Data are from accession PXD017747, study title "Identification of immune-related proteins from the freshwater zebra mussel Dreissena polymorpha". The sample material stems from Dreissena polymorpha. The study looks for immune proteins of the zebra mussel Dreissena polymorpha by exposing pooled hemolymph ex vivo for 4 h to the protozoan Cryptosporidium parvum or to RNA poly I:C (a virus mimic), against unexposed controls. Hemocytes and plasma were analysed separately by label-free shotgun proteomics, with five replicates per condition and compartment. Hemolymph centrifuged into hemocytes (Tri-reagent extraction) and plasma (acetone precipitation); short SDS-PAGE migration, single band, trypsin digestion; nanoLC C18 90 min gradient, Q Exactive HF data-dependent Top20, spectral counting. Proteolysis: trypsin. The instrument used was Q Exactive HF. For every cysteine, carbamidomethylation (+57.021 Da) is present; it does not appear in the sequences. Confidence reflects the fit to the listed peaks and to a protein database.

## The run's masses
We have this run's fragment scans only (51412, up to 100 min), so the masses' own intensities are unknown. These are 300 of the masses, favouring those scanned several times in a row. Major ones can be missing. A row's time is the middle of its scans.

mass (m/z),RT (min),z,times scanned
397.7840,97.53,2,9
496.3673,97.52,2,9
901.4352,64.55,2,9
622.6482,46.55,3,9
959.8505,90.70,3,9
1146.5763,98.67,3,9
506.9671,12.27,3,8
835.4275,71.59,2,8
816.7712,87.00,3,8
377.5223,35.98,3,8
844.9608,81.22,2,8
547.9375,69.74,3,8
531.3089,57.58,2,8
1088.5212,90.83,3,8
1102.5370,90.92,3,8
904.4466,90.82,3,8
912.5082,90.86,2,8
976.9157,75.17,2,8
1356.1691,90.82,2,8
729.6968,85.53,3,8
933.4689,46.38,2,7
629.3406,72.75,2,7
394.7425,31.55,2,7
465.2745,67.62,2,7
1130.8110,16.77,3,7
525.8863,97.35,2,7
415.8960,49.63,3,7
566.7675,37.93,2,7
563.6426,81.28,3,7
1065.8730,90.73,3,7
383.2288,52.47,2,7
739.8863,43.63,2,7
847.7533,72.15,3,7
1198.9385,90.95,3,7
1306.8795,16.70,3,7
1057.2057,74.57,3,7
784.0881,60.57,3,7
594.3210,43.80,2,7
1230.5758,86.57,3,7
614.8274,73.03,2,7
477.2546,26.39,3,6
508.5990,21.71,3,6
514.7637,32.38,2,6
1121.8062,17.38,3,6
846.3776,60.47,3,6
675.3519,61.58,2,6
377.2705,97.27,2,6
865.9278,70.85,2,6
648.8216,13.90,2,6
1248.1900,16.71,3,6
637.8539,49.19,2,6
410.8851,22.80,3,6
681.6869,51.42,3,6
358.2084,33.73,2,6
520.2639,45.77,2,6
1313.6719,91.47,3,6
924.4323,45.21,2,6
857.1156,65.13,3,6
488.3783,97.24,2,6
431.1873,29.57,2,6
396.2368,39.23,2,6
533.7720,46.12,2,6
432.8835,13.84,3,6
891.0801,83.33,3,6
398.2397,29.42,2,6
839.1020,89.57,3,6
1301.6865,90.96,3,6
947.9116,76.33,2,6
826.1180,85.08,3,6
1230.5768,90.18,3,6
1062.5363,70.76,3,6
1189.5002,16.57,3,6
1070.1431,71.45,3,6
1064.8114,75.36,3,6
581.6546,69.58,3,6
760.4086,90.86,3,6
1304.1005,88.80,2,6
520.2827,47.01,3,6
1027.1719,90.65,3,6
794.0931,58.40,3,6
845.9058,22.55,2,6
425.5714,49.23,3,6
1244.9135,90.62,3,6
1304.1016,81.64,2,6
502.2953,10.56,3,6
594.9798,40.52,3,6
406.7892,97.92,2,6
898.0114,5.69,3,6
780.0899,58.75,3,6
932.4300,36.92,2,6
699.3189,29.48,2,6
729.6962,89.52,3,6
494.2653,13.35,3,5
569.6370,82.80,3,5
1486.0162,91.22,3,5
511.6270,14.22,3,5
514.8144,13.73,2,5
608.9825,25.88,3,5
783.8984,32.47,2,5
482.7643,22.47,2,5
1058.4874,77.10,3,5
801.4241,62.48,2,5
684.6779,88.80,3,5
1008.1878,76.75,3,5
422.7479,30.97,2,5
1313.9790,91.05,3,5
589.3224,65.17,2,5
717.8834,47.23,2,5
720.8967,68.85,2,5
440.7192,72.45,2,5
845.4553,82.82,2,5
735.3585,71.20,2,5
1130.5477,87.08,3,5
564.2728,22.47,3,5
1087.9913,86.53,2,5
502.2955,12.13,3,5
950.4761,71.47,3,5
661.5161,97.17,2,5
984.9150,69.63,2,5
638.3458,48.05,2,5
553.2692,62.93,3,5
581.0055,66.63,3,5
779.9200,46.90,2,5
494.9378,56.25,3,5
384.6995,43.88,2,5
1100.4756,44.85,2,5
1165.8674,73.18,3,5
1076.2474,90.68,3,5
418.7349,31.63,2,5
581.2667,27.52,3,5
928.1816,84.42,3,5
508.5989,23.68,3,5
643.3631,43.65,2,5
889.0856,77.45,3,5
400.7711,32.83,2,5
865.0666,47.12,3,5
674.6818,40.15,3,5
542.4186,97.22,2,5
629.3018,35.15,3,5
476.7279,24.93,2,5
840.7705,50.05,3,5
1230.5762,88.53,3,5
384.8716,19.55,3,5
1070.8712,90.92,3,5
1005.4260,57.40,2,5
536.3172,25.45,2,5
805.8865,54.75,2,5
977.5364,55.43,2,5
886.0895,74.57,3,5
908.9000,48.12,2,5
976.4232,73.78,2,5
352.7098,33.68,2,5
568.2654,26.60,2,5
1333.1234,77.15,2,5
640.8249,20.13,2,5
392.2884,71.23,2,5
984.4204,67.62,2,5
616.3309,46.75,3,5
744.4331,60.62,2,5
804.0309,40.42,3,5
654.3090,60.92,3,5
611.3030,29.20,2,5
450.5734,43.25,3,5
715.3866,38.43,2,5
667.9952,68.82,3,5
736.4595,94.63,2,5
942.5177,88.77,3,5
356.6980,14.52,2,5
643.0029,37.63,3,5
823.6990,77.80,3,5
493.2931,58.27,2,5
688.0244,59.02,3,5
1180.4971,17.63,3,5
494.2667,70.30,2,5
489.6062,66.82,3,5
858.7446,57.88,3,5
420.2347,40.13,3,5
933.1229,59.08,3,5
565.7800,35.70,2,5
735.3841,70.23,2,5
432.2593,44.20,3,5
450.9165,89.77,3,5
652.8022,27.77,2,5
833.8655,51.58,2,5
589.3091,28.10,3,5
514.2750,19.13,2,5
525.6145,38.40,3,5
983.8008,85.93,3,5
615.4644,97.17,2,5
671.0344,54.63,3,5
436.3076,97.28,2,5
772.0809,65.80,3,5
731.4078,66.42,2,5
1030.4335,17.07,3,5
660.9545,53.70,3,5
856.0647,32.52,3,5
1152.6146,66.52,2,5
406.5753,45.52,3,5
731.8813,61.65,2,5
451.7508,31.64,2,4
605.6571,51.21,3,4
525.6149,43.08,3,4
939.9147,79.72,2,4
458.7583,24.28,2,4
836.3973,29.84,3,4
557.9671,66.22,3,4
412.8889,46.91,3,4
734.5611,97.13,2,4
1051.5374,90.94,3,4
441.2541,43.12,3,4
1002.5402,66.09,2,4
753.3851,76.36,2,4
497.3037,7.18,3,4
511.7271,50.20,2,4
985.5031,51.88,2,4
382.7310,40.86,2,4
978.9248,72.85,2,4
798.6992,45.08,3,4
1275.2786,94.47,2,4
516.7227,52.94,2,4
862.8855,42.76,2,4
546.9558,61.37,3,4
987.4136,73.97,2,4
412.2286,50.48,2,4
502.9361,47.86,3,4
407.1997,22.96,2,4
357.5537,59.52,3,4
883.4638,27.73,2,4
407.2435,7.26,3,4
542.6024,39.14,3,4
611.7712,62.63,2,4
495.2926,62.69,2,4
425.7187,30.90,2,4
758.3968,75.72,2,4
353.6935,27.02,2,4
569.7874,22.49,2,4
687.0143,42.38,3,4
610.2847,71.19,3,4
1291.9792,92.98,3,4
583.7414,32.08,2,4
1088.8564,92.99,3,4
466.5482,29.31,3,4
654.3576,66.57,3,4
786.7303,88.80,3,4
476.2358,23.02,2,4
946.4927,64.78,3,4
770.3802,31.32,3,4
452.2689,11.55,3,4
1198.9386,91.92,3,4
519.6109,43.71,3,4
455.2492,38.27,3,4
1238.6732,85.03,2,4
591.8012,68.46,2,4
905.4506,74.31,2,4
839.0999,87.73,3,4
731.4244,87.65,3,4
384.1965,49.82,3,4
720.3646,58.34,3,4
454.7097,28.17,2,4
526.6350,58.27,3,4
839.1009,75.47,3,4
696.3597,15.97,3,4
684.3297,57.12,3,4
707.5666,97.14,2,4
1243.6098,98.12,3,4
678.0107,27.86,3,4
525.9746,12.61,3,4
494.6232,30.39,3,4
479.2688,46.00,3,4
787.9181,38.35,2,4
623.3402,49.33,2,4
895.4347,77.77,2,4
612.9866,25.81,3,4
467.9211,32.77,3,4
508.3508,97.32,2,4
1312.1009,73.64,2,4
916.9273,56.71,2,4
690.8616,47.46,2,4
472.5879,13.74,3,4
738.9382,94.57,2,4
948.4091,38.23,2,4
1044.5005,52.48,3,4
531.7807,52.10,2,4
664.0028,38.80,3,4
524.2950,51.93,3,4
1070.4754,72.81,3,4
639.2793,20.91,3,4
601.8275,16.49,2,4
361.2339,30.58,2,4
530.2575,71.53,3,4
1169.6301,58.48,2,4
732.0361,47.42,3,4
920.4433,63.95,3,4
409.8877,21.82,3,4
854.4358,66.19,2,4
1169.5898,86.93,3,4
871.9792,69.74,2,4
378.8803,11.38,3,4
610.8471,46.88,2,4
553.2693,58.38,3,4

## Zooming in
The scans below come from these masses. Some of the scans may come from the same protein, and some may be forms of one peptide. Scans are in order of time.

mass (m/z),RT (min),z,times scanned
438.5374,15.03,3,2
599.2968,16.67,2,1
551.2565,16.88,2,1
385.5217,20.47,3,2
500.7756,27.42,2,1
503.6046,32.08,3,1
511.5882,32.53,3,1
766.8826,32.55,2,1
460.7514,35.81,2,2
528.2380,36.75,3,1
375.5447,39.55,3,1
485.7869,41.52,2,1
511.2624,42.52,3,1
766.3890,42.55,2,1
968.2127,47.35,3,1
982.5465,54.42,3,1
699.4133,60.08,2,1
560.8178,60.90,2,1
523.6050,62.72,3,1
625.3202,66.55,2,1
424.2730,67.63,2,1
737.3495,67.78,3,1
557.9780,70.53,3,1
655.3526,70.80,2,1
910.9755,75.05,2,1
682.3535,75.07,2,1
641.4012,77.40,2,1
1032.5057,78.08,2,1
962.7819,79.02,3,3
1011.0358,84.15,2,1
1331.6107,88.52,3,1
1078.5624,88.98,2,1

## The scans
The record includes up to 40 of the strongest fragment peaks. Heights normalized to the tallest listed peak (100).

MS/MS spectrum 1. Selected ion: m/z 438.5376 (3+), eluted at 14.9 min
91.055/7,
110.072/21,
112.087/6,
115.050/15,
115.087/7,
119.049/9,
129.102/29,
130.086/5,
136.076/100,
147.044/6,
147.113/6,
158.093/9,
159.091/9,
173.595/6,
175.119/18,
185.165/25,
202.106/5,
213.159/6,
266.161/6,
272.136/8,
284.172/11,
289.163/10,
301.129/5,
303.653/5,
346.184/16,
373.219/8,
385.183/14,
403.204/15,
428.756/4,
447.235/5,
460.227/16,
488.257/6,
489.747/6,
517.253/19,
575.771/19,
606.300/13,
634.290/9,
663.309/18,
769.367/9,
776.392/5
Best hit: RDNSFQYNNR [tentative, 45%] / none of these [tentative, 55%]
Annotation: 112.087 immonium R-NH3; 136.076 immonium Y; 158.093 y_1-NH3; 175.119 y_1; 202.106 y_3 2+; 272.136 b_2; 289.163 y_2; 403.204 y_3

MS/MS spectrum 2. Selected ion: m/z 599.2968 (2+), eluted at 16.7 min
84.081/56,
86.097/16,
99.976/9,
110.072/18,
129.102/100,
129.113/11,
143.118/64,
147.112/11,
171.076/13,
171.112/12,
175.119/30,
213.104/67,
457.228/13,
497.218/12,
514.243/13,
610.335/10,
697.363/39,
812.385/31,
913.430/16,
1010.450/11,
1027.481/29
Best hit: GLNTDSGKYSR [firm, 99%]
Annotation: 84.081 immonium K-NH3; 86.097 immonium L/I; 129.113 immonium R; 143.118 a_2; 171.112 b_2; 175.119 y_1; 457.228 y_8 2+; 514.243 y_9 2+; 610.335 y_5; 697.363 y_6; 812.385 y_7; 913.430 y_8; 1010.450 y_9-NH3; 1027.481 y_9

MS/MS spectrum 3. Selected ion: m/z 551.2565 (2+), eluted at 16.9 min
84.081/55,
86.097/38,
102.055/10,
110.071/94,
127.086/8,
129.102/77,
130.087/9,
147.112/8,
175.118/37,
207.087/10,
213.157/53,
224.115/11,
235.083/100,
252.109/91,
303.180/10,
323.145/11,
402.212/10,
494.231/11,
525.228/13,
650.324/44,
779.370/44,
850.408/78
Best hit: NHAEGSSPFR [firm, 99%]
Annotation: 102.055 immonium E; 110.071 immonium H; 175.118 y_1; 224.115 a_2; 235.083 b_2-NH3; 252.109 b_2; 323.145 b_3; 402.212 y_3-NH3; 494.231 y_9 2+; 650.324 y_6; 779.370 y_7; 850.408 y_8

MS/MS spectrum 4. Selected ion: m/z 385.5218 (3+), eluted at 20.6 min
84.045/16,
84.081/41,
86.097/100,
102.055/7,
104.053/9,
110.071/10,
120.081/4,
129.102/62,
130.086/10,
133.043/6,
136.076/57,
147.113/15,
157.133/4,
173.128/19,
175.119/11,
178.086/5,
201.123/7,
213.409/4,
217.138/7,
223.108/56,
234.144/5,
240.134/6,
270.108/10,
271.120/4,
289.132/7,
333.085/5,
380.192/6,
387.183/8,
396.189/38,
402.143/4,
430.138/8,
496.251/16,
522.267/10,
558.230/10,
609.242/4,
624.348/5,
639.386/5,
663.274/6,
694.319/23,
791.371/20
Best hit: LSYPGDCKSK [firm, 99%]
Annotation: 84.081 immonium K-NH3; 86.097 immonium L/I; 129.102 y_1-H2O; 130.086 y_1-NH3; 133.043 immonium C(cam); 136.076 immonium Y; 147.113 y_1; 173.128 a_2; 201.123 b_2; 234.144 y_2; 270.108 int(PGD); 289.132 int(CK); 333.085 int(GDC); 387.183 y_7-H2O 2+; 396.189 y_7 2+; 430.138 int(PGDC); 522.267 y_4; 558.230 int(PGDCK); 694.319 y_6; 791.371 y_7

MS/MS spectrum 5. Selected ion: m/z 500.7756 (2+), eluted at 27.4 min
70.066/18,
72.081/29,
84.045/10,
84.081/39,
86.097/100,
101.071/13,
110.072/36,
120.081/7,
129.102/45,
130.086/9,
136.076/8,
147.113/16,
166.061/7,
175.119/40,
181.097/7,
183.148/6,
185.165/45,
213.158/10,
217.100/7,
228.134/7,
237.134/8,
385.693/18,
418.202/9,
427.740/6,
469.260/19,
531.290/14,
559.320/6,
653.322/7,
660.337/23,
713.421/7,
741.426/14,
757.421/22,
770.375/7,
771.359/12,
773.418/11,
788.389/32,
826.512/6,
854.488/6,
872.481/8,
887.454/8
Best hit: IVQELNER [firm, 99%]
Annotation: 72.081 immonium V; 84.045 immonium E-H2O; 86.097 immonium L/I; 101.071 immonium Q; 175.119 y_1; 185.165 a_2; 213.158 b_2; 228.134 int(VQ); 385.693 y_6-H2O 2+; 418.202 y_3; 531.290 y_4; 660.337 y_5; 770.375 y_6-H2O; 771.359 y_6-NH3; 788.389 y_6; 887.454 y_7

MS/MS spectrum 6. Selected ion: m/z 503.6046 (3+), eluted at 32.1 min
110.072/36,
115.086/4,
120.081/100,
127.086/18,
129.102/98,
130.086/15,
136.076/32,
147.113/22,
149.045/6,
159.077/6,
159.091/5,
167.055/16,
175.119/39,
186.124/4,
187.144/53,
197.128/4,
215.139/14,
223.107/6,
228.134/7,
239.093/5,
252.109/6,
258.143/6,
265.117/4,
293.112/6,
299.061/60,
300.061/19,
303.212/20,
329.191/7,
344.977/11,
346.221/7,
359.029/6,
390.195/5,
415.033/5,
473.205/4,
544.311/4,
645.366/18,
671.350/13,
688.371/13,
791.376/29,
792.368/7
Best hit: unidentified

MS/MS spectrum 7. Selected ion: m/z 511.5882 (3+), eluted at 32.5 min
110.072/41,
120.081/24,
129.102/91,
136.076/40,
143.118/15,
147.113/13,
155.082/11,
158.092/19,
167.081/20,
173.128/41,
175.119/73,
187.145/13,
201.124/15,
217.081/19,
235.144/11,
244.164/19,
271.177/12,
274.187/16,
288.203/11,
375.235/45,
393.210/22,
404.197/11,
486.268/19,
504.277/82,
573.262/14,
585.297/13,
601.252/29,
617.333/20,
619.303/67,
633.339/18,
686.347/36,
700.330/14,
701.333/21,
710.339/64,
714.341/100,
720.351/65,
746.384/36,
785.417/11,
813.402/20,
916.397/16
Best hit: LGEREEVTDESLR [firm, 99%]
Annotation: 143.118 a_2; 158.092 y_1-NH3; 173.128 int(VT-CO); 175.119 y_1; 201.124 int(VT); 217.081 int(TD); 271.177 y_2-NH3; 288.203 y_2; 375.235 y_3; 486.268 y_4-H2O; 504.277 y_4; 585.297 b_5; 619.303 y_5; 686.347 a_6; 701.333 y_12-H2O 2+; 710.339 y_12 2+; 714.341 b_6; 720.351 y_6; 785.417 a_7; 813.402 b_7

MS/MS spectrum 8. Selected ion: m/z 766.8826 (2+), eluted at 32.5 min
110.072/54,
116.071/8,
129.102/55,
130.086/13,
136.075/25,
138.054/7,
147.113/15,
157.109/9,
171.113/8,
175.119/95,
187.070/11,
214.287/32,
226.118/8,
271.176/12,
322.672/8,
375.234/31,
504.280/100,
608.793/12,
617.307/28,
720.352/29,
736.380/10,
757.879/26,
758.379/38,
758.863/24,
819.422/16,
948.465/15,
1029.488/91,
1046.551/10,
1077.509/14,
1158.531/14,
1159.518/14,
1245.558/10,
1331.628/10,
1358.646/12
Same neutral mass as scan 7, in a different charge state and at about the same time. The peaks in common include that scan's y_1, y_3, y_4 and y_6.
Best hit: LGEREEVTDESLR [firm, 99%]
Annotation: 157.109 y_1-H2O; 171.113 b_2; 175.119 y_1; 187.070 int(GE); 271.176 y_2-NH3; 375.234 y_3; 504.280 y_4; 608.793 y_10-NH3 2+; 617.307 y_10 2+; 720.352 y_6; 757.879 prec-H2O 2+; 758.379 prec-H2O 2+ isotope; 819.422 y_7; 948.465 y_8; 1029.488 b_9; 1077.509 y_9; 1158.531 b_10; 1245.558 b_11; 1358.646 b_12

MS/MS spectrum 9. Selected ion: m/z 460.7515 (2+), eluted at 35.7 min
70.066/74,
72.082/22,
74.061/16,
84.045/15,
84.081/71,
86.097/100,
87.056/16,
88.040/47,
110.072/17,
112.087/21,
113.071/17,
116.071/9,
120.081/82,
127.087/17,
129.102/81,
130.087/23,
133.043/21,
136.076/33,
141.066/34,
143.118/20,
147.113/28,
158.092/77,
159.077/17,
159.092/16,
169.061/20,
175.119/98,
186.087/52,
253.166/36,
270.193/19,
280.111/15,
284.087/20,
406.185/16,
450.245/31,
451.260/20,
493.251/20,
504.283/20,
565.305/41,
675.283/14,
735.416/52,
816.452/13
Best hit: NAGINYIR [good, 95%]
Annotation: 86.097 immonium L/I; 87.056 a_1; 112.087 immonium R-NH3; 136.076 immonium Y; 158.092 a_2; 169.061 b_2-NH3; 175.119 y_1; 186.087 b_2; 270.193 y_2-H2O; 451.260 y_3; 504.283 int(INYI); 565.305 y_4; 735.416 y_6

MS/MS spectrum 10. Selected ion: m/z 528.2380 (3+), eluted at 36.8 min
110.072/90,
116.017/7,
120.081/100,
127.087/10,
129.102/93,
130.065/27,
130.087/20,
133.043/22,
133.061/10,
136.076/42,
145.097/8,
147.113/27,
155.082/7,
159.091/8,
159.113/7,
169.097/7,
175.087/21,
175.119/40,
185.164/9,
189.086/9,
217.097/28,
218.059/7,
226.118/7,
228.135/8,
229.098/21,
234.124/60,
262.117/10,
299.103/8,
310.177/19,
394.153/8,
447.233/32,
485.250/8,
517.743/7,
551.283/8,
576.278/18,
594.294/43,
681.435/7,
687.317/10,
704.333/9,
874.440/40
Best hit: NFATDCGLQEHYK [firm, 99%]
Annotation: 110.072 immonium H; 120.081 immonium F; 129.102 y_1-H2O; 130.087 y_1-NH3; 133.043 immonium C(cam); 136.076 immonium Y; 147.113 y_1; 218.059 int(CG); 234.124 a_2; 262.117 b_2; 310.177 y_2; 447.233 y_3; 517.743 y_8 2+; 576.278 y_4; 687.317 y_5-NH3; 704.333 y_5; 874.440 y_7

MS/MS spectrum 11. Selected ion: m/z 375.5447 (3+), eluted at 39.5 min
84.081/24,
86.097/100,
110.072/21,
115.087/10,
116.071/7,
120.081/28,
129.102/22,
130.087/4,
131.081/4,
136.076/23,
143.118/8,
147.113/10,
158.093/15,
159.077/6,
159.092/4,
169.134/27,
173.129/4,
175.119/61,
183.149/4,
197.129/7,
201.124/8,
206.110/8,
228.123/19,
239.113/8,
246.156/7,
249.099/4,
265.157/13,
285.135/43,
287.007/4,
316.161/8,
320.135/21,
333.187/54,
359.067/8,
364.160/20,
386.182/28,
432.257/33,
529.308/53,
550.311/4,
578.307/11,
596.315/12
Best hit: FHTPLPVSAR [firm, 99%]
Annotation: 86.097 immonium L/I; 110.072 immonium H; 120.081 immonium F; 131.081 int(SA-CO); 158.093 y_1-NH3; 159.077 int(SA); 169.134 int(PV-CO); 175.119 y_1; 197.129 int(PV); 239.113 int(HT); 246.156 y_2; 265.157 y_5 2+; 285.135 b_2; 316.161 y_3-NH3; 333.187 y_3; 386.182 b_3; 432.257 y_4; 529.308 y_5; 578.307 b_5-H2O; 596.315 b_5

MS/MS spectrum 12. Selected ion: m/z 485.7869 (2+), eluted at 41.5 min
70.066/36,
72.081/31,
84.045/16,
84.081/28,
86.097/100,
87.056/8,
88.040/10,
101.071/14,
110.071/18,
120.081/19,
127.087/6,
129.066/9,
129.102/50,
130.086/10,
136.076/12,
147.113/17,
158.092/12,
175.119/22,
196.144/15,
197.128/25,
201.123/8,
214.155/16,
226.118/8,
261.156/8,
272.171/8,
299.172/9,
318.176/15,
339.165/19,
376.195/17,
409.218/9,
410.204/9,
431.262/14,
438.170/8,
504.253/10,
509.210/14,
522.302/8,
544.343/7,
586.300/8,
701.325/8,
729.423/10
Best hit: QINALLGNK [firm, 99%]
Annotation: 84.045 immonium Q-NH3; 84.081 immonium K-NH3; 86.097 immonium L/I; 87.056 immonium N; 101.071 a_1; 129.102 y_1-H2O; 130.086 y_1-NH3; 147.113 y_1; 214.155 a_2; 261.156 y_2; 299.172 int(INA); 318.176 y_3; 339.165 b_3-NH3; 409.218 b_4-H2O; 410.204 b_4-NH3; 431.262 y_4; 522.302 b_5-H2O; 544.343 y_5; 729.423 y_7
Probable co-eluting peptide: DAHNALVDIQSGGR [z=3] - 175.119 y_1; 376.195 y_4; 438.170 b_4; 504.253 y_5; 509.210 b_5

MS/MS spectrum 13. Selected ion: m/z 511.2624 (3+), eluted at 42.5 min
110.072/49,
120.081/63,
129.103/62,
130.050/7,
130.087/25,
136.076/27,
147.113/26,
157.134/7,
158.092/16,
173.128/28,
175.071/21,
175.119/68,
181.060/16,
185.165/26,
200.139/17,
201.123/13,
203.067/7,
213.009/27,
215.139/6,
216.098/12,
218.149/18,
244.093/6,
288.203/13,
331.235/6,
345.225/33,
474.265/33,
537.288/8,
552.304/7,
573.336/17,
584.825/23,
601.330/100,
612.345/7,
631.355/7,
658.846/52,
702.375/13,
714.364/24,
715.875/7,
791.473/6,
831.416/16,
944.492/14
Best hit: SQDTRLEEVEGLR [firm, 99%]
Annotation: 158.092 y_1-NH3; 175.119 y_1; 216.098 b_2; 244.093 int(QD); 288.203 y_2; 345.225 y_3; 474.265 y_4; 573.336 y_5; 601.330 y_10 2+; 658.846 y_11 2+; 702.375 y_6; 714.364 y_12-NH3 2+; 831.416 y_7; 944.492 y_8

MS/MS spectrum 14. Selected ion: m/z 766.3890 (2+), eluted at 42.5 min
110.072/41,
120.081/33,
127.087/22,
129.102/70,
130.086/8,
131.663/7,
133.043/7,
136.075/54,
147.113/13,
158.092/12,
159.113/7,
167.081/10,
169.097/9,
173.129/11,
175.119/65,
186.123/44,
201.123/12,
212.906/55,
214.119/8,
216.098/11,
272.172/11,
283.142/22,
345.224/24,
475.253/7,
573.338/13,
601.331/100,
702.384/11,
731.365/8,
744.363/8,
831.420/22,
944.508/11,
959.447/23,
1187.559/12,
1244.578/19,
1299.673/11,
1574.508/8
Same neutral mass as scan 13, at another charge and at about the same time. Shared peaks include scan 13's b_2, y_1, y_3, y_5, y_6, y_7, y_8 and y_10 2+.
Best hit: SQDTRLEEVEGLR [firm, 99%]
Annotation: 158.092 y_1-NH3; 175.119 y_1; 216.098 b_2; 345.224 y_3; 573.338 y_5; 601.331 y_10 2+; 702.384 y_6; 831.420 y_7; 944.508 y_8; 959.447 b_8; 1187.559 b_10; 1244.578 b_11; 1299.673 y_11-NH3

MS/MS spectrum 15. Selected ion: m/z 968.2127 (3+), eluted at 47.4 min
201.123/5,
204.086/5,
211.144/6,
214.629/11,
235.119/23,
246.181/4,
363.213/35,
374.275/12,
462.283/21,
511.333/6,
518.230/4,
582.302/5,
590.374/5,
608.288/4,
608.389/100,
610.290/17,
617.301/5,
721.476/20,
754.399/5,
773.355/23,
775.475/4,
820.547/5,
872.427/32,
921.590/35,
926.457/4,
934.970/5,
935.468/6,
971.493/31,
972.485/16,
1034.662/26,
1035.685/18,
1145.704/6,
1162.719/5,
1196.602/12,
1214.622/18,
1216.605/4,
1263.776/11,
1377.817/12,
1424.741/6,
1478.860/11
Best hit: VTAGGSHYVVKDPLTNTQITVIPHKVK [firm, 99%]
Annotation: 201.123 b_2; 211.144 int(PL); 235.119 int(PH); 246.181 y_2; 363.213 int(PHK); 374.275 y_3; 462.283 int(PHKV); 511.333 y_4; 582.302 a_7; 608.389 y_5; 610.290 b_7; 721.476 y_6; 754.399 b_15-H2O 2+; 773.355 b_8; 820.547 y_7; 872.427 b_9; 921.590 y_8; 926.457 b_18-NH3 2+; 934.970 b_18 2+; 935.468 b_18 2+ isotope; 971.493 b_10; 1034.662 y_9; 1145.704 y_10-NH3; 1162.719 y_10; 1196.602 b_12-H2O; 1214.622 b_12; 1263.776 y_11; 1377.817 y_12; 1424.741 b_14; 1478.860 y_13

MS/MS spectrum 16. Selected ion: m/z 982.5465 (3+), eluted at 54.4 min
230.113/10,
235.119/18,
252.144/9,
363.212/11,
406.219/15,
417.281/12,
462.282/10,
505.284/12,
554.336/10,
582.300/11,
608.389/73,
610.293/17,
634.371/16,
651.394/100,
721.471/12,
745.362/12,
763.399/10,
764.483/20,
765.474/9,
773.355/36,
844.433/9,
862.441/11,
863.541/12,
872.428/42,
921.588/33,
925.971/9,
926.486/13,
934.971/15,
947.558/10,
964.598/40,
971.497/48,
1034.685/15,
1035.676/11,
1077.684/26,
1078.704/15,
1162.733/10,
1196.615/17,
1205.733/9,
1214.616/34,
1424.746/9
Compared with scan 15, the neutral mass is about 43.00 Da heavier. Shared peaks include scan 15's b_7, b_8, b_9, b_10, b_12, b_14 and b_18 2+. Shifted by that mass: scan 15's y_3 to 417.281, y_4 to 554.336, y_5 to 651.394, y_6 to 764.483, y_7 to 863.541.
Best hit: VTAGGSHYVVKDPLTNTQITVIPHK(carb)VK [good, 90%]
Annotation: 230.113 int(TQ); 235.119 int(PH); 406.219 int(PHK(carb)); 417.281 y_3; 505.284 int(PHK(carb)V); 554.336 y_4; 582.300 a_7; 610.293 b_7; 634.371 y_5-NH3; 651.394 y_5; 745.362 a_8; 763.399 b_15 2+; 764.483 y_6; 773.355 b_8; 844.433 a_9; 862.441 b_17-NH3 2+; 863.541 y_7; 872.428 b_9; 925.971 b_18-H2O 2+; 934.971 b_18 2+; 947.558 y_8-NH3; 964.598 y_8; 971.497 b_10; 1077.684 y_9; 1196.615 b_12-H2O; 1205.733 y_10; 1214.616 b_12; 1424.746 b_14

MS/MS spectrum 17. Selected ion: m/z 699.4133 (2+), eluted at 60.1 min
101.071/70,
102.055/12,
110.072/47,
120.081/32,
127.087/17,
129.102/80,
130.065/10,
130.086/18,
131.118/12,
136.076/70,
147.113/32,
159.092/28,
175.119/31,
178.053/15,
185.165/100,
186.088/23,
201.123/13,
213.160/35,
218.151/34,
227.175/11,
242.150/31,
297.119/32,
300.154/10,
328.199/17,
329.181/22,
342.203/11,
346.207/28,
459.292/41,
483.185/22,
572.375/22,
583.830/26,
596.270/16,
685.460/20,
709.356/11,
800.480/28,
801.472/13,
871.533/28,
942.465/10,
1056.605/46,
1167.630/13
Best hit: VLQGQADLLLQAK isolated at M+1 [firm, 98%]
Annotation: 101.071 immonium Q; 129.102 y_1-H2O; 130.086 y_1-NH3; 147.113 y_1; 185.165 a_2; 186.088 int(QG); 201.123 y_2-NH3; 213.160 b_2; 218.151 y_2; 227.175 int(LL); 242.150 int(LQ); 300.154 int(ADL); 328.199 y_3-H2O; 329.181 y_3-NH3; 342.203 int(DLL); 346.207 y_3; 459.292 y_4; 572.375 y_5; 583.830 y_11-H2O 2+; 685.460 y_6; 800.480 y_7; 871.533 y_8; 1056.605 y_10; 1167.630 y_11-NH3

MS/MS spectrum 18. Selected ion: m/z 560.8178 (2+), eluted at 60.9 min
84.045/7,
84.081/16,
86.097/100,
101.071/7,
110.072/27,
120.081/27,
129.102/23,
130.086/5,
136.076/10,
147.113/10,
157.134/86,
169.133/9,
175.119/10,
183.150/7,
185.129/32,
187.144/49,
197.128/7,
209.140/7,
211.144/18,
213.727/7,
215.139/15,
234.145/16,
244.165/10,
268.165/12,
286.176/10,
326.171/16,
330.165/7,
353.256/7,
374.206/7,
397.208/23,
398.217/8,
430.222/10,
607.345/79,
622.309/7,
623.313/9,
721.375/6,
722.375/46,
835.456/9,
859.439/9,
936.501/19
Best hit: ALTIDPLYSK [firm, 99%]
Annotation: 84.081 immonium K-NH3; 86.097 immonium L/I; 129.102 y_1-H2O; 130.086 y_1-NH3; 136.076 immonium Y; 147.113 y_1; 157.134 a_2; 183.150 int(PL-CO); 185.129 b_2; 187.144 int(LT-CO); 197.128 int(LT-H2O); 211.144 int(PL); 215.139 int(LT); 234.145 y_2; 268.165 b_3-H2O; 286.176 b_3; 326.171 int(IDP); 330.165 int(TID); 374.206 int(PLY); 397.208 y_3; 607.345 y_5; 722.375 y_6; 835.456 y_7; 936.501 y_8

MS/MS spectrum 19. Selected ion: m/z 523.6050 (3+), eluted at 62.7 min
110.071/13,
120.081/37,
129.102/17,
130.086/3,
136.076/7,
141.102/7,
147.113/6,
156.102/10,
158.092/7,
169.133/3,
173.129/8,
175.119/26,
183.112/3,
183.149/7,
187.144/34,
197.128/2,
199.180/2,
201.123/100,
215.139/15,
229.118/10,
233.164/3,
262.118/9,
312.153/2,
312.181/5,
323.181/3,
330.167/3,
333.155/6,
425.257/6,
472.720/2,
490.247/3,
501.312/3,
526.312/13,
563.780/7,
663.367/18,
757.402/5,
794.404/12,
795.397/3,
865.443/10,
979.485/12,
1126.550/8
Best hit: DITLFNAMHTLHR [firm, 99%]
Annotation: 110.071 immonium H; 120.081 immonium F; 158.092 y_1-NH3; 175.119 y_1; 187.144 int(IT-CO); 197.128 int(IT-H2O); 201.123 a_2; 215.139 int(IT); 229.118 b_2; 262.118 int(FN); 312.153 b_3-H2O; 312.181 y_2; 323.181 y_5-H2O 2+; 330.167 b_3; 333.155 int(FNA); 425.257 y_3; 490.247 y_8 2+; 526.312 y_4; 563.780 y_9 2+; 663.367 y_5; 794.404 y_6; 865.443 y_7; 979.485 y_8; 1126.550 y_9

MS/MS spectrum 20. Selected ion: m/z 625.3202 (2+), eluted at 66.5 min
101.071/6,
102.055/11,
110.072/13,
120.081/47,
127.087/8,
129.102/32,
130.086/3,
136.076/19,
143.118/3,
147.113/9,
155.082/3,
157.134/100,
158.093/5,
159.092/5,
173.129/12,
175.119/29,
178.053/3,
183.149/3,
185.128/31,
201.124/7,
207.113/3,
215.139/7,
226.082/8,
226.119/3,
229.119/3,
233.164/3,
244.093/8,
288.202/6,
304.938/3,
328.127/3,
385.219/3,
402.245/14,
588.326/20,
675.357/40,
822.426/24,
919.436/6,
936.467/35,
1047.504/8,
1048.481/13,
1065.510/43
Best hit: AIENFSWNIR [firm, 99%]
Annotation: 102.055 immonium E; 120.081 immonium F; 157.134 a_2; 158.093 y_1-NH3; 159.092 immonium W; 175.119 y_1; 185.128 b_2; 226.082 int(EN-H2O); 244.093 int(EN); 288.202 y_2; 385.219 y_3-NH3; 402.245 y_3; 588.326 y_4; 675.357 y_5; 822.426 y_6; 919.436 y_7-NH3; 936.467 y_7; 1047.504 y_8-H2O; 1048.481 y_8-NH3; 1065.510 y_8

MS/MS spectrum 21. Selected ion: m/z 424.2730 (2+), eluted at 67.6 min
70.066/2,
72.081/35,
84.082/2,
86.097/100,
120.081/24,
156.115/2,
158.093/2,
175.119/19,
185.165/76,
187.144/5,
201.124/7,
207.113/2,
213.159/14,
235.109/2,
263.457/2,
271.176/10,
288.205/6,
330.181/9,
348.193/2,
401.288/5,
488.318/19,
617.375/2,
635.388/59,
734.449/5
Best hit: LVFSIIR [firm, 98%]
Annotation: 72.081 immonium V; 86.097 immonium L/I; 120.081 immonium F; 158.093 y_1-NH3; 175.119 y_1; 185.165 a_2; 201.124 int(SI); 207.113 int(FS-CO); 213.159 b_2; 235.109 int(FS); 271.176 y_2-NH3; 288.205 y_2; 330.181 int(FSI-H2O); 348.193 int(FSI); 401.288 y_3; 488.318 y_4; 617.375 y_5-H2O; 635.388 y_5; 734.449 y_6

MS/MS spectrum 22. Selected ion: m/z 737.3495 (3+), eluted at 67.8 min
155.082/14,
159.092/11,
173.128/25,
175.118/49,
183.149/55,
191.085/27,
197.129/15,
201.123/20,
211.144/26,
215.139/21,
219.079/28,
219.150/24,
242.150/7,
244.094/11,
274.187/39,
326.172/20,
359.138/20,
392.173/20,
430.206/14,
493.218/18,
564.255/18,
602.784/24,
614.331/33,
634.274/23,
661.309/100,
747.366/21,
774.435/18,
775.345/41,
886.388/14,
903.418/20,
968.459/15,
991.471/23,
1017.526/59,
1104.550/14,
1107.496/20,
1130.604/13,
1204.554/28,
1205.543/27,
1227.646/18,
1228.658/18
Best hit: no reliable match

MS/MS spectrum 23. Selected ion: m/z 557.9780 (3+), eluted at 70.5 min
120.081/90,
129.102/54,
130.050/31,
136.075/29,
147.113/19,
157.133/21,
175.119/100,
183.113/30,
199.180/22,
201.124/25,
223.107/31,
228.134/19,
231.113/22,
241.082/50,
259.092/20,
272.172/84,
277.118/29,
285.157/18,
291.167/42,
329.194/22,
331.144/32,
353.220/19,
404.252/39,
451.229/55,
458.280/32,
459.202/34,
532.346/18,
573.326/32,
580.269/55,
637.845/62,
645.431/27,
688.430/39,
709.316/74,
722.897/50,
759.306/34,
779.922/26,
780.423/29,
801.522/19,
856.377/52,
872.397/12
Best hit: LNGLETEGLFRLPGR [firm, 99%]
Annotation: 120.081 immonium F; 175.119 y_1; 228.134 b_2; 285.157 b_3; 329.194 y_3; 458.280 y_8 2+; 573.326 y_10 2+; 637.845 y_11 2+; 722.897 y_13 2+; 779.922 y_14 2+; 780.423 y_14 2+ isotope

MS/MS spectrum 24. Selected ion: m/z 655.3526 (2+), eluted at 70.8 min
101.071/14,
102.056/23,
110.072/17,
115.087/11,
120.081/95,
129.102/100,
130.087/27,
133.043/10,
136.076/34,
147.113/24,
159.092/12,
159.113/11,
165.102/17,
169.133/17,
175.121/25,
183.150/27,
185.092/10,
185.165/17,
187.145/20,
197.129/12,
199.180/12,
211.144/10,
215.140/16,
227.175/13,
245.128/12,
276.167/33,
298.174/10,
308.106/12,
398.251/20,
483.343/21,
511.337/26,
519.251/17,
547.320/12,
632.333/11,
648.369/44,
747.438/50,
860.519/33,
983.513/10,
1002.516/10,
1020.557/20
Best hit: AAFCLVTSALTR [firm, 99%]
Annotation: 115.087 a_2; 120.081 immonium F; 133.043 immonium C(cam); 175.121 y_1; 276.167 y_2; 547.320 y_5; 648.369 y_6; 747.438 y_7; 860.519 y_8; 1020.557 y_9

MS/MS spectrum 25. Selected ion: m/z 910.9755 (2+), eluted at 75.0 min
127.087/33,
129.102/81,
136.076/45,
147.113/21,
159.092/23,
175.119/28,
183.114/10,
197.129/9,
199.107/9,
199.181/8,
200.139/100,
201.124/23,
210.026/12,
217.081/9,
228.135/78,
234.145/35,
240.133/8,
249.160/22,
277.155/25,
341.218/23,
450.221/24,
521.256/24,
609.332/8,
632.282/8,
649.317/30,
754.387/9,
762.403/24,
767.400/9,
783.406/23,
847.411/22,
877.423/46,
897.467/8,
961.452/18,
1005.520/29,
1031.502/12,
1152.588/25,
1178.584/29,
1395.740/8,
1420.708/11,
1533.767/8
Best hit: no reliable match

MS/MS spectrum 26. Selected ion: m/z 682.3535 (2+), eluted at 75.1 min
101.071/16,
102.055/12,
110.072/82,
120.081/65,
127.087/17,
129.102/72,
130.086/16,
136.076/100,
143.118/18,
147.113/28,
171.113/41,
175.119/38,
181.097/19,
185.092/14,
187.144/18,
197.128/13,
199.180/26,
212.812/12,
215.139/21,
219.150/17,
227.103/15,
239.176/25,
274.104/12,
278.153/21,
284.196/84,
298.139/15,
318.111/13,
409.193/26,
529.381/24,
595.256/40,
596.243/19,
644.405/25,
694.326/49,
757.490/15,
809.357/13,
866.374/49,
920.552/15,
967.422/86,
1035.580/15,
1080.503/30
Best hit: LGLLTGDVGEMMK [firm, 99%]
Annotation: 102.055 immonium E; 129.102 y_1-H2O; 130.086 y_1-NH3; 143.118 a_2; 147.113 y_1; 171.113 b_2; 187.144 int(LT-CO); 197.128 int(LT-H2O); 215.139 int(LT); 274.104 int(TGD); 278.153 y_2; 284.196 b_3; 318.111 int(GEM); 409.193 y_3; 595.256 y_5; 694.326 y_6; 809.357 y_7; 866.374 y_8; 967.422 y_9; 1080.503 y_10

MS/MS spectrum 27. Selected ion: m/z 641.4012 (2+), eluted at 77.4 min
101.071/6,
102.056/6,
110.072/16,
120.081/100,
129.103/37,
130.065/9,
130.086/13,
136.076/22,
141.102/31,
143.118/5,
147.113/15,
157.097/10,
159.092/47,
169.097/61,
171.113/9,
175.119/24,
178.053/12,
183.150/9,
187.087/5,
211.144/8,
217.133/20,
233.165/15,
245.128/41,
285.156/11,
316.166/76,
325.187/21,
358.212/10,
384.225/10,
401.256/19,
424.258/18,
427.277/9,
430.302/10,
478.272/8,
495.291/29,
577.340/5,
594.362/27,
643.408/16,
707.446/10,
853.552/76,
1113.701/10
Best hit: APFIPINVAVIK [firm, 99%]
Annotation: 120.081 immonium F; 129.103 y_1-H2O; 130.086 y_1-NH3; 141.102 a_2; 143.118 int(VA-CO); 147.113 y_1; 169.097 b_2; 171.113 int(VA); 183.150 int(IP-CO); 211.144 int(IP); 217.133 int(PF-CO); 245.128 int(PF); 285.156 int(NVA); 316.166 b_3; 325.187 int(PIN); 358.212 int(PFI); 384.225 int(NVAV); 424.258 int(PINV); 427.277 y_8 2+; 430.302 y_4; 495.291 int(PINVA); 594.362 int(PINVAV); 643.408 y_6; 853.552 y_8; 1113.701 y_10

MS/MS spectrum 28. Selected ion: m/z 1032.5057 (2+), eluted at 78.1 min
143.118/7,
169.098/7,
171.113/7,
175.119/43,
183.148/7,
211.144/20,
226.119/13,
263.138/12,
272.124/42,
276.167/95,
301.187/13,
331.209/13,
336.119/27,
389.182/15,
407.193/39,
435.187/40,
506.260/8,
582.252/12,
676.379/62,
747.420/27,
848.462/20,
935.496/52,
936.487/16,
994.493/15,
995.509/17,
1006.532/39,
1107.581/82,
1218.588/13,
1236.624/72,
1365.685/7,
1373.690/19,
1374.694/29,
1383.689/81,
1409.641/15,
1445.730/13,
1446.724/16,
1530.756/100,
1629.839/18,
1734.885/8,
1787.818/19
Best hit: VGDYVFFETASTAPYQIR [firm, 99%]
Annotation: 169.098 int(AP); 175.119 y_1; 263.138 int(YV); 272.124 b_3; 336.119 int(GDY); 389.182 int(PYQ); 407.193 a_4; 435.187 b_4; 676.379 y_5; 747.420 y_6; 848.462 y_7; 935.496 y_8; 1006.532 y_9; 1107.581 y_10; 1236.624 y_11; 1365.685 y_12-H2O; 1383.689 y_12; 1530.756 y_13; 1629.839 y_14

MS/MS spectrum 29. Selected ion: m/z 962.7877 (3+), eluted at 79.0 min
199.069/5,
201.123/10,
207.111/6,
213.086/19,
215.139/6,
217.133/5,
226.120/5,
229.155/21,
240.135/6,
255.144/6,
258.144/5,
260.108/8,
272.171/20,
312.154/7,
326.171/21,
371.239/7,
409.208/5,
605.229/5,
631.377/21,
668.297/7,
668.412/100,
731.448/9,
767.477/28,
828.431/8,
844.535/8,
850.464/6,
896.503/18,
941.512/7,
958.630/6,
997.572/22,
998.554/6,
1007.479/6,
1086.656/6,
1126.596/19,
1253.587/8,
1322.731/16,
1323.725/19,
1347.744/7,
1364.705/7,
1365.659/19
Best hit: SFSGN(deam)EMLETYDTSPVETEVPSIVPR isolated at M+1 [fair, 70%] / SFSGNEMLETYDTSPVETEVPSIVPR isolated at M+2 [speculative, 20%]
Annotation (first sequence): 201.123 int(SI); 207.111 a_2; 255.144 y_2-NH3; 272.171 y_2; 326.171 int(PVE); 371.239 y_3; 605.229 b_6-H2O; 668.412 y_6; 767.477 y_7; 896.503 y_8; 997.572 y_9; 1126.596 y_10; 1322.731 y_12; 1323.725 y_12 isotope

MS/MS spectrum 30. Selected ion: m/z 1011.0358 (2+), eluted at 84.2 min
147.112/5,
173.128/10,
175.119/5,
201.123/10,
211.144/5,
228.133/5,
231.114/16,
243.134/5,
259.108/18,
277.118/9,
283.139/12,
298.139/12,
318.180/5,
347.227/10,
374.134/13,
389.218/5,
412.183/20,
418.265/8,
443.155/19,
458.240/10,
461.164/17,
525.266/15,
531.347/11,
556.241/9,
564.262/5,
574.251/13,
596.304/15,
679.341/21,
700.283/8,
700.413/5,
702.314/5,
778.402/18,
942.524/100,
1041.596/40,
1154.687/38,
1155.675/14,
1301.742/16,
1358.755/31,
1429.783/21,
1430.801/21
Best hit: EFDSLAGFIVPANELATVK [firm, 99%]
Annotation: 147.112 y_1; 173.128 int(SL-CO); 201.123 int(SL); 243.134 int(EL); 259.108 b_2-H2O; 277.118 b_2; 283.139 int(PAN); 318.180 int(GFI); 347.227 y_3; 374.134 b_3-H2O; 389.218 int(LAGF); 412.183 int(PANE); 418.265 y_4; 461.164 b_4-H2O; 525.266 int(PANEL); 531.347 y_5; 574.251 b_5-H2O; 596.304 int(PANELA); 702.314 b_7-H2O; 942.524 y_9; 1041.596 y_10; 1154.687 y_11; 1301.742 y_12; 1358.755 y_13; 1429.783 y_14

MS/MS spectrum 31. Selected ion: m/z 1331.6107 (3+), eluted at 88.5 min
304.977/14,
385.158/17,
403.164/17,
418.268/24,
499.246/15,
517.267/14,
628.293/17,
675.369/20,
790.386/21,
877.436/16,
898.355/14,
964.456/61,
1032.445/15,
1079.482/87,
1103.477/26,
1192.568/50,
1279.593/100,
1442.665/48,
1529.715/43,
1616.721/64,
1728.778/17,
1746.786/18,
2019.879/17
Best hit: TSNTLEEEQAESLEVAIQCLESSYSIDSSDEQTVAK isolated at M+2 [good, 85%] / none of these [speculative, 15%]
Annotation: 403.164 int(CLE); 418.268 y_4; 499.246 b_5-H2O; 517.267 b_5; 628.293 b_6-H2O; 675.369 y_6; 790.386 y_7; 877.436 y_8; 964.456 y_9; 1032.445 b_9; 1079.482 y_10; 1103.477 b_10; 1192.568 y_11; 1279.593 y_12; 1442.665 y_13; 1529.715 y_14; 1616.721 y_15; 1728.778 y_16-NH3

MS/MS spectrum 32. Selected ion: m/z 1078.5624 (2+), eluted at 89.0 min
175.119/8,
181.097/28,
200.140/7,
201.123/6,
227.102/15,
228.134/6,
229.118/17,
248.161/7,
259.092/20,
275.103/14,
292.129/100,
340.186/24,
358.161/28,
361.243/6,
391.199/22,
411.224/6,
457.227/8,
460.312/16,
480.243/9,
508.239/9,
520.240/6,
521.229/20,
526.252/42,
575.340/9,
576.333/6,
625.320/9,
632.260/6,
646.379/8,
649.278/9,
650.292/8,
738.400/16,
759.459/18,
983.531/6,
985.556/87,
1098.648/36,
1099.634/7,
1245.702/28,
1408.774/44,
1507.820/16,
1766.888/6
Best hit: YQVEEVYFLPEIADVLTK [firm, 99%]
Annotation: 200.140 int(QV-CO); 201.123 int(VE-CO); 227.102 int(PE); 228.134 int(QV); 229.118 int(VE); 248.161 y_2; 259.092 int(EE); 275.103 b_2-NH3; 292.129 b_2; 340.186 int(LPE); 358.161 int(VEE); 361.243 y_3; 391.199 b_3; 411.224 int(PEIA); 457.227 int(VEEV); 460.312 y_4; 520.240 b_4; 526.252 int(PEIAD); 575.340 y_5; 625.320 int(PEIADV); 632.260 b_5-NH3; 646.379 y_6; 649.278 b_5; 759.459 y_7; 985.556 y_9; 1098.648 y_10; 1245.702 y_11; 1408.774 y_12; 1507.820 y_13

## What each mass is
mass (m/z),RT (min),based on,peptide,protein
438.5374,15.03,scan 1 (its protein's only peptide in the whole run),RDNSFQYNNR (only a guess),"Uncharacterized protein (A0A9D4QYH2), if the peptide is right (rests on one peptide)"
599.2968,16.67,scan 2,GLNTDSGKYSR,Xaa-Pro dipeptidase (A0A9D4IG83)
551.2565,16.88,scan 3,NHAEGSSPFR,Rho GTPase-activating protein 1 (A0A9D4CYK0)
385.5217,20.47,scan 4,LSYPGDCKSK,Uncharacterized protein (A0A9D4RML7)
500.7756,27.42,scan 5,IVQELNER,Uncharacterized protein (A0A9D4JY50)
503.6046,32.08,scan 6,unknown,-
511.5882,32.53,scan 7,LGEREEVTDESLR,Uncharacterized protein (A0A9D4HF87)
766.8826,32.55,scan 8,LGEREEVTDESLR,Uncharacterized protein (A0A9D4HF87)
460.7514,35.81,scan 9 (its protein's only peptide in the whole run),NAGINYIR,Uncharacterized protein (A0A9D4H9A3) (rests on one peptide)
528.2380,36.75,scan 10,NFATDCGLQEHYK,Uncharacterized protein (A0A9D4JY50)
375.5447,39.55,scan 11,FHTPLPVSAR,Cytochrome P450 (A0A9D3Y1S4)
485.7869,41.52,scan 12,QINALLGNK,Uncharacterized protein (A0A9D4HF87)
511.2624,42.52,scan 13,SQDTRLEEVEGLR,Rho GTPase activating protein (A0A9D4RJ70)
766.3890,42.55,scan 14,SQDTRLEEVEGLR,Rho GTPase activating protein (A0A9D4RJ70)
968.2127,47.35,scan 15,VTAGGSHYVVKDPLTNTQITVIPHKVK,Uncharacterized protein (A0A9D4RML7)
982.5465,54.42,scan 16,VTAGGSHYVVKDPLTNTQITVIPHK(carb)VK,Uncharacterized protein (A0A9D4RML7)
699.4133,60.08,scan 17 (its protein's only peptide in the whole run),VLQGQADLLLQAK isolated at M+1,Uncharacterized protein (A0A9D4NIJ4) (rests on one peptide)
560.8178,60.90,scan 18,ALTIDPLYSK,SGTA homodimerisation domain-containing protein (A0A9D3Y5L1)
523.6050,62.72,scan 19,DITLFNAMHTLHR,Uncharacterized protein (A0A9D4LI85)
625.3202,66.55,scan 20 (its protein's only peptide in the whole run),AIENFSWNIR,Uncharacterized protein (A0A9D4NIJ4) (rests on one peptide)
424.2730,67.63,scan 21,LVFSIIR,SGTA homodimerisation domain-containing protein (A0A9D3Y5L1)
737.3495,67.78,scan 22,unknown,-
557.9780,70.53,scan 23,LNGLETEGLFRLPGR,Rho GTPase activating protein (A0A9D4RJ70)
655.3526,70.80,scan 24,AAFCLVTSALTR,Uncharacterized protein (A0A9D4LI85)
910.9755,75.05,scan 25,unknown,-
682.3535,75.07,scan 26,LGLLTGDVGEMMK,Xaa-Pro dipeptidase (A0A9D4IG83)
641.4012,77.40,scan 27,APFIPINVAVIK,Uncharacterized protein (A0A9D4LI85)
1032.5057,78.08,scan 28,VGDYVFFETASTAPYQIR,Uncharacterized protein (A0A9D4LI85)
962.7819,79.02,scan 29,SFSGN(deam)EMLETYDTSPVETEVPSIVPR isolated at M+1 (uncertain),Rho GTPase activating protein (A0A9D4RJ70)
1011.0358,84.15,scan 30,EFDSLAGFIVPANELATVK,Cytochrome P450 (A0A9D3Y1S4)
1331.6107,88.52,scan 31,TSNTLEEEQAESLEVAIQCLESSYSIDSSDEQTVAK isolated at M+2,SGTA homodimerisation domain-containing protein (A0A9D3Y5L1)
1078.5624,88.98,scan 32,YQVEEVYFLPEIADVLTK,Xaa-Pro dipeptidase (A0A9D4IG83)

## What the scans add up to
- Scans 2, 26 and 32: 3 peptides of Xaa-Pro dipeptidase (DPMN_175637, A0A9D4IG83). These scans cover residues 122-139, 150-160 and 345-357 of its 500 residues.
- Scans 4, 15 and 16: 2 peptides of Uncharacterized protein (DPMN_037776, A0A9D4RML7). These scans cover residues 50-59 and 72-98 of its 163 residues.
- Scans 5 and 10: 2 peptides of Uncharacterized protein (DPMN_129293, A0A9D4JY50). These scans cover residues 53-65 and 97-104 of its 109 residues.
- Scans 7, 8 and 12: 2 peptides of Uncharacterized protein (DPMN_058200, A0A9D4HF87). These scans cover residues 78-90 and 118-126 of its 494 residues.
- Scans 11 and 30: 2 peptides of Cytochrome P450 (DPMN_191085, A0A9D3Y1S4). These scans cover residues 214-232 and 372-381 of its 512 residues.
- Scans 13, 14, 23 and 29: 3 peptides of Rho GTPase activating protein (DPMN_032732, A0A9D4RJ70). These scans cover residues 224-238, 303-315 and 452-477 of its 681 residues.
- Scans 17 and 20: 2 peptides of Uncharacterized protein (DPMN_018341, A0A9D4NIJ4). These scans cover residues 513-535 of its 584 residues.
- Scans 18, 21 and 31: 3 peptides of SGTA homodimerisation domain-containing protein (DPMN_081210, A0A9D3Y5L1). These scans cover residues 7-13, 20-55 and 154-163 of its 323 residues.
- Scans 19, 24, 27 and 28: 4 peptides of Uncharacterized protein (DPMN_101704, A0A9D4LI85). These scans cover residues 8-25, 233-245, 476-487 and 505-516 of its 736 residues.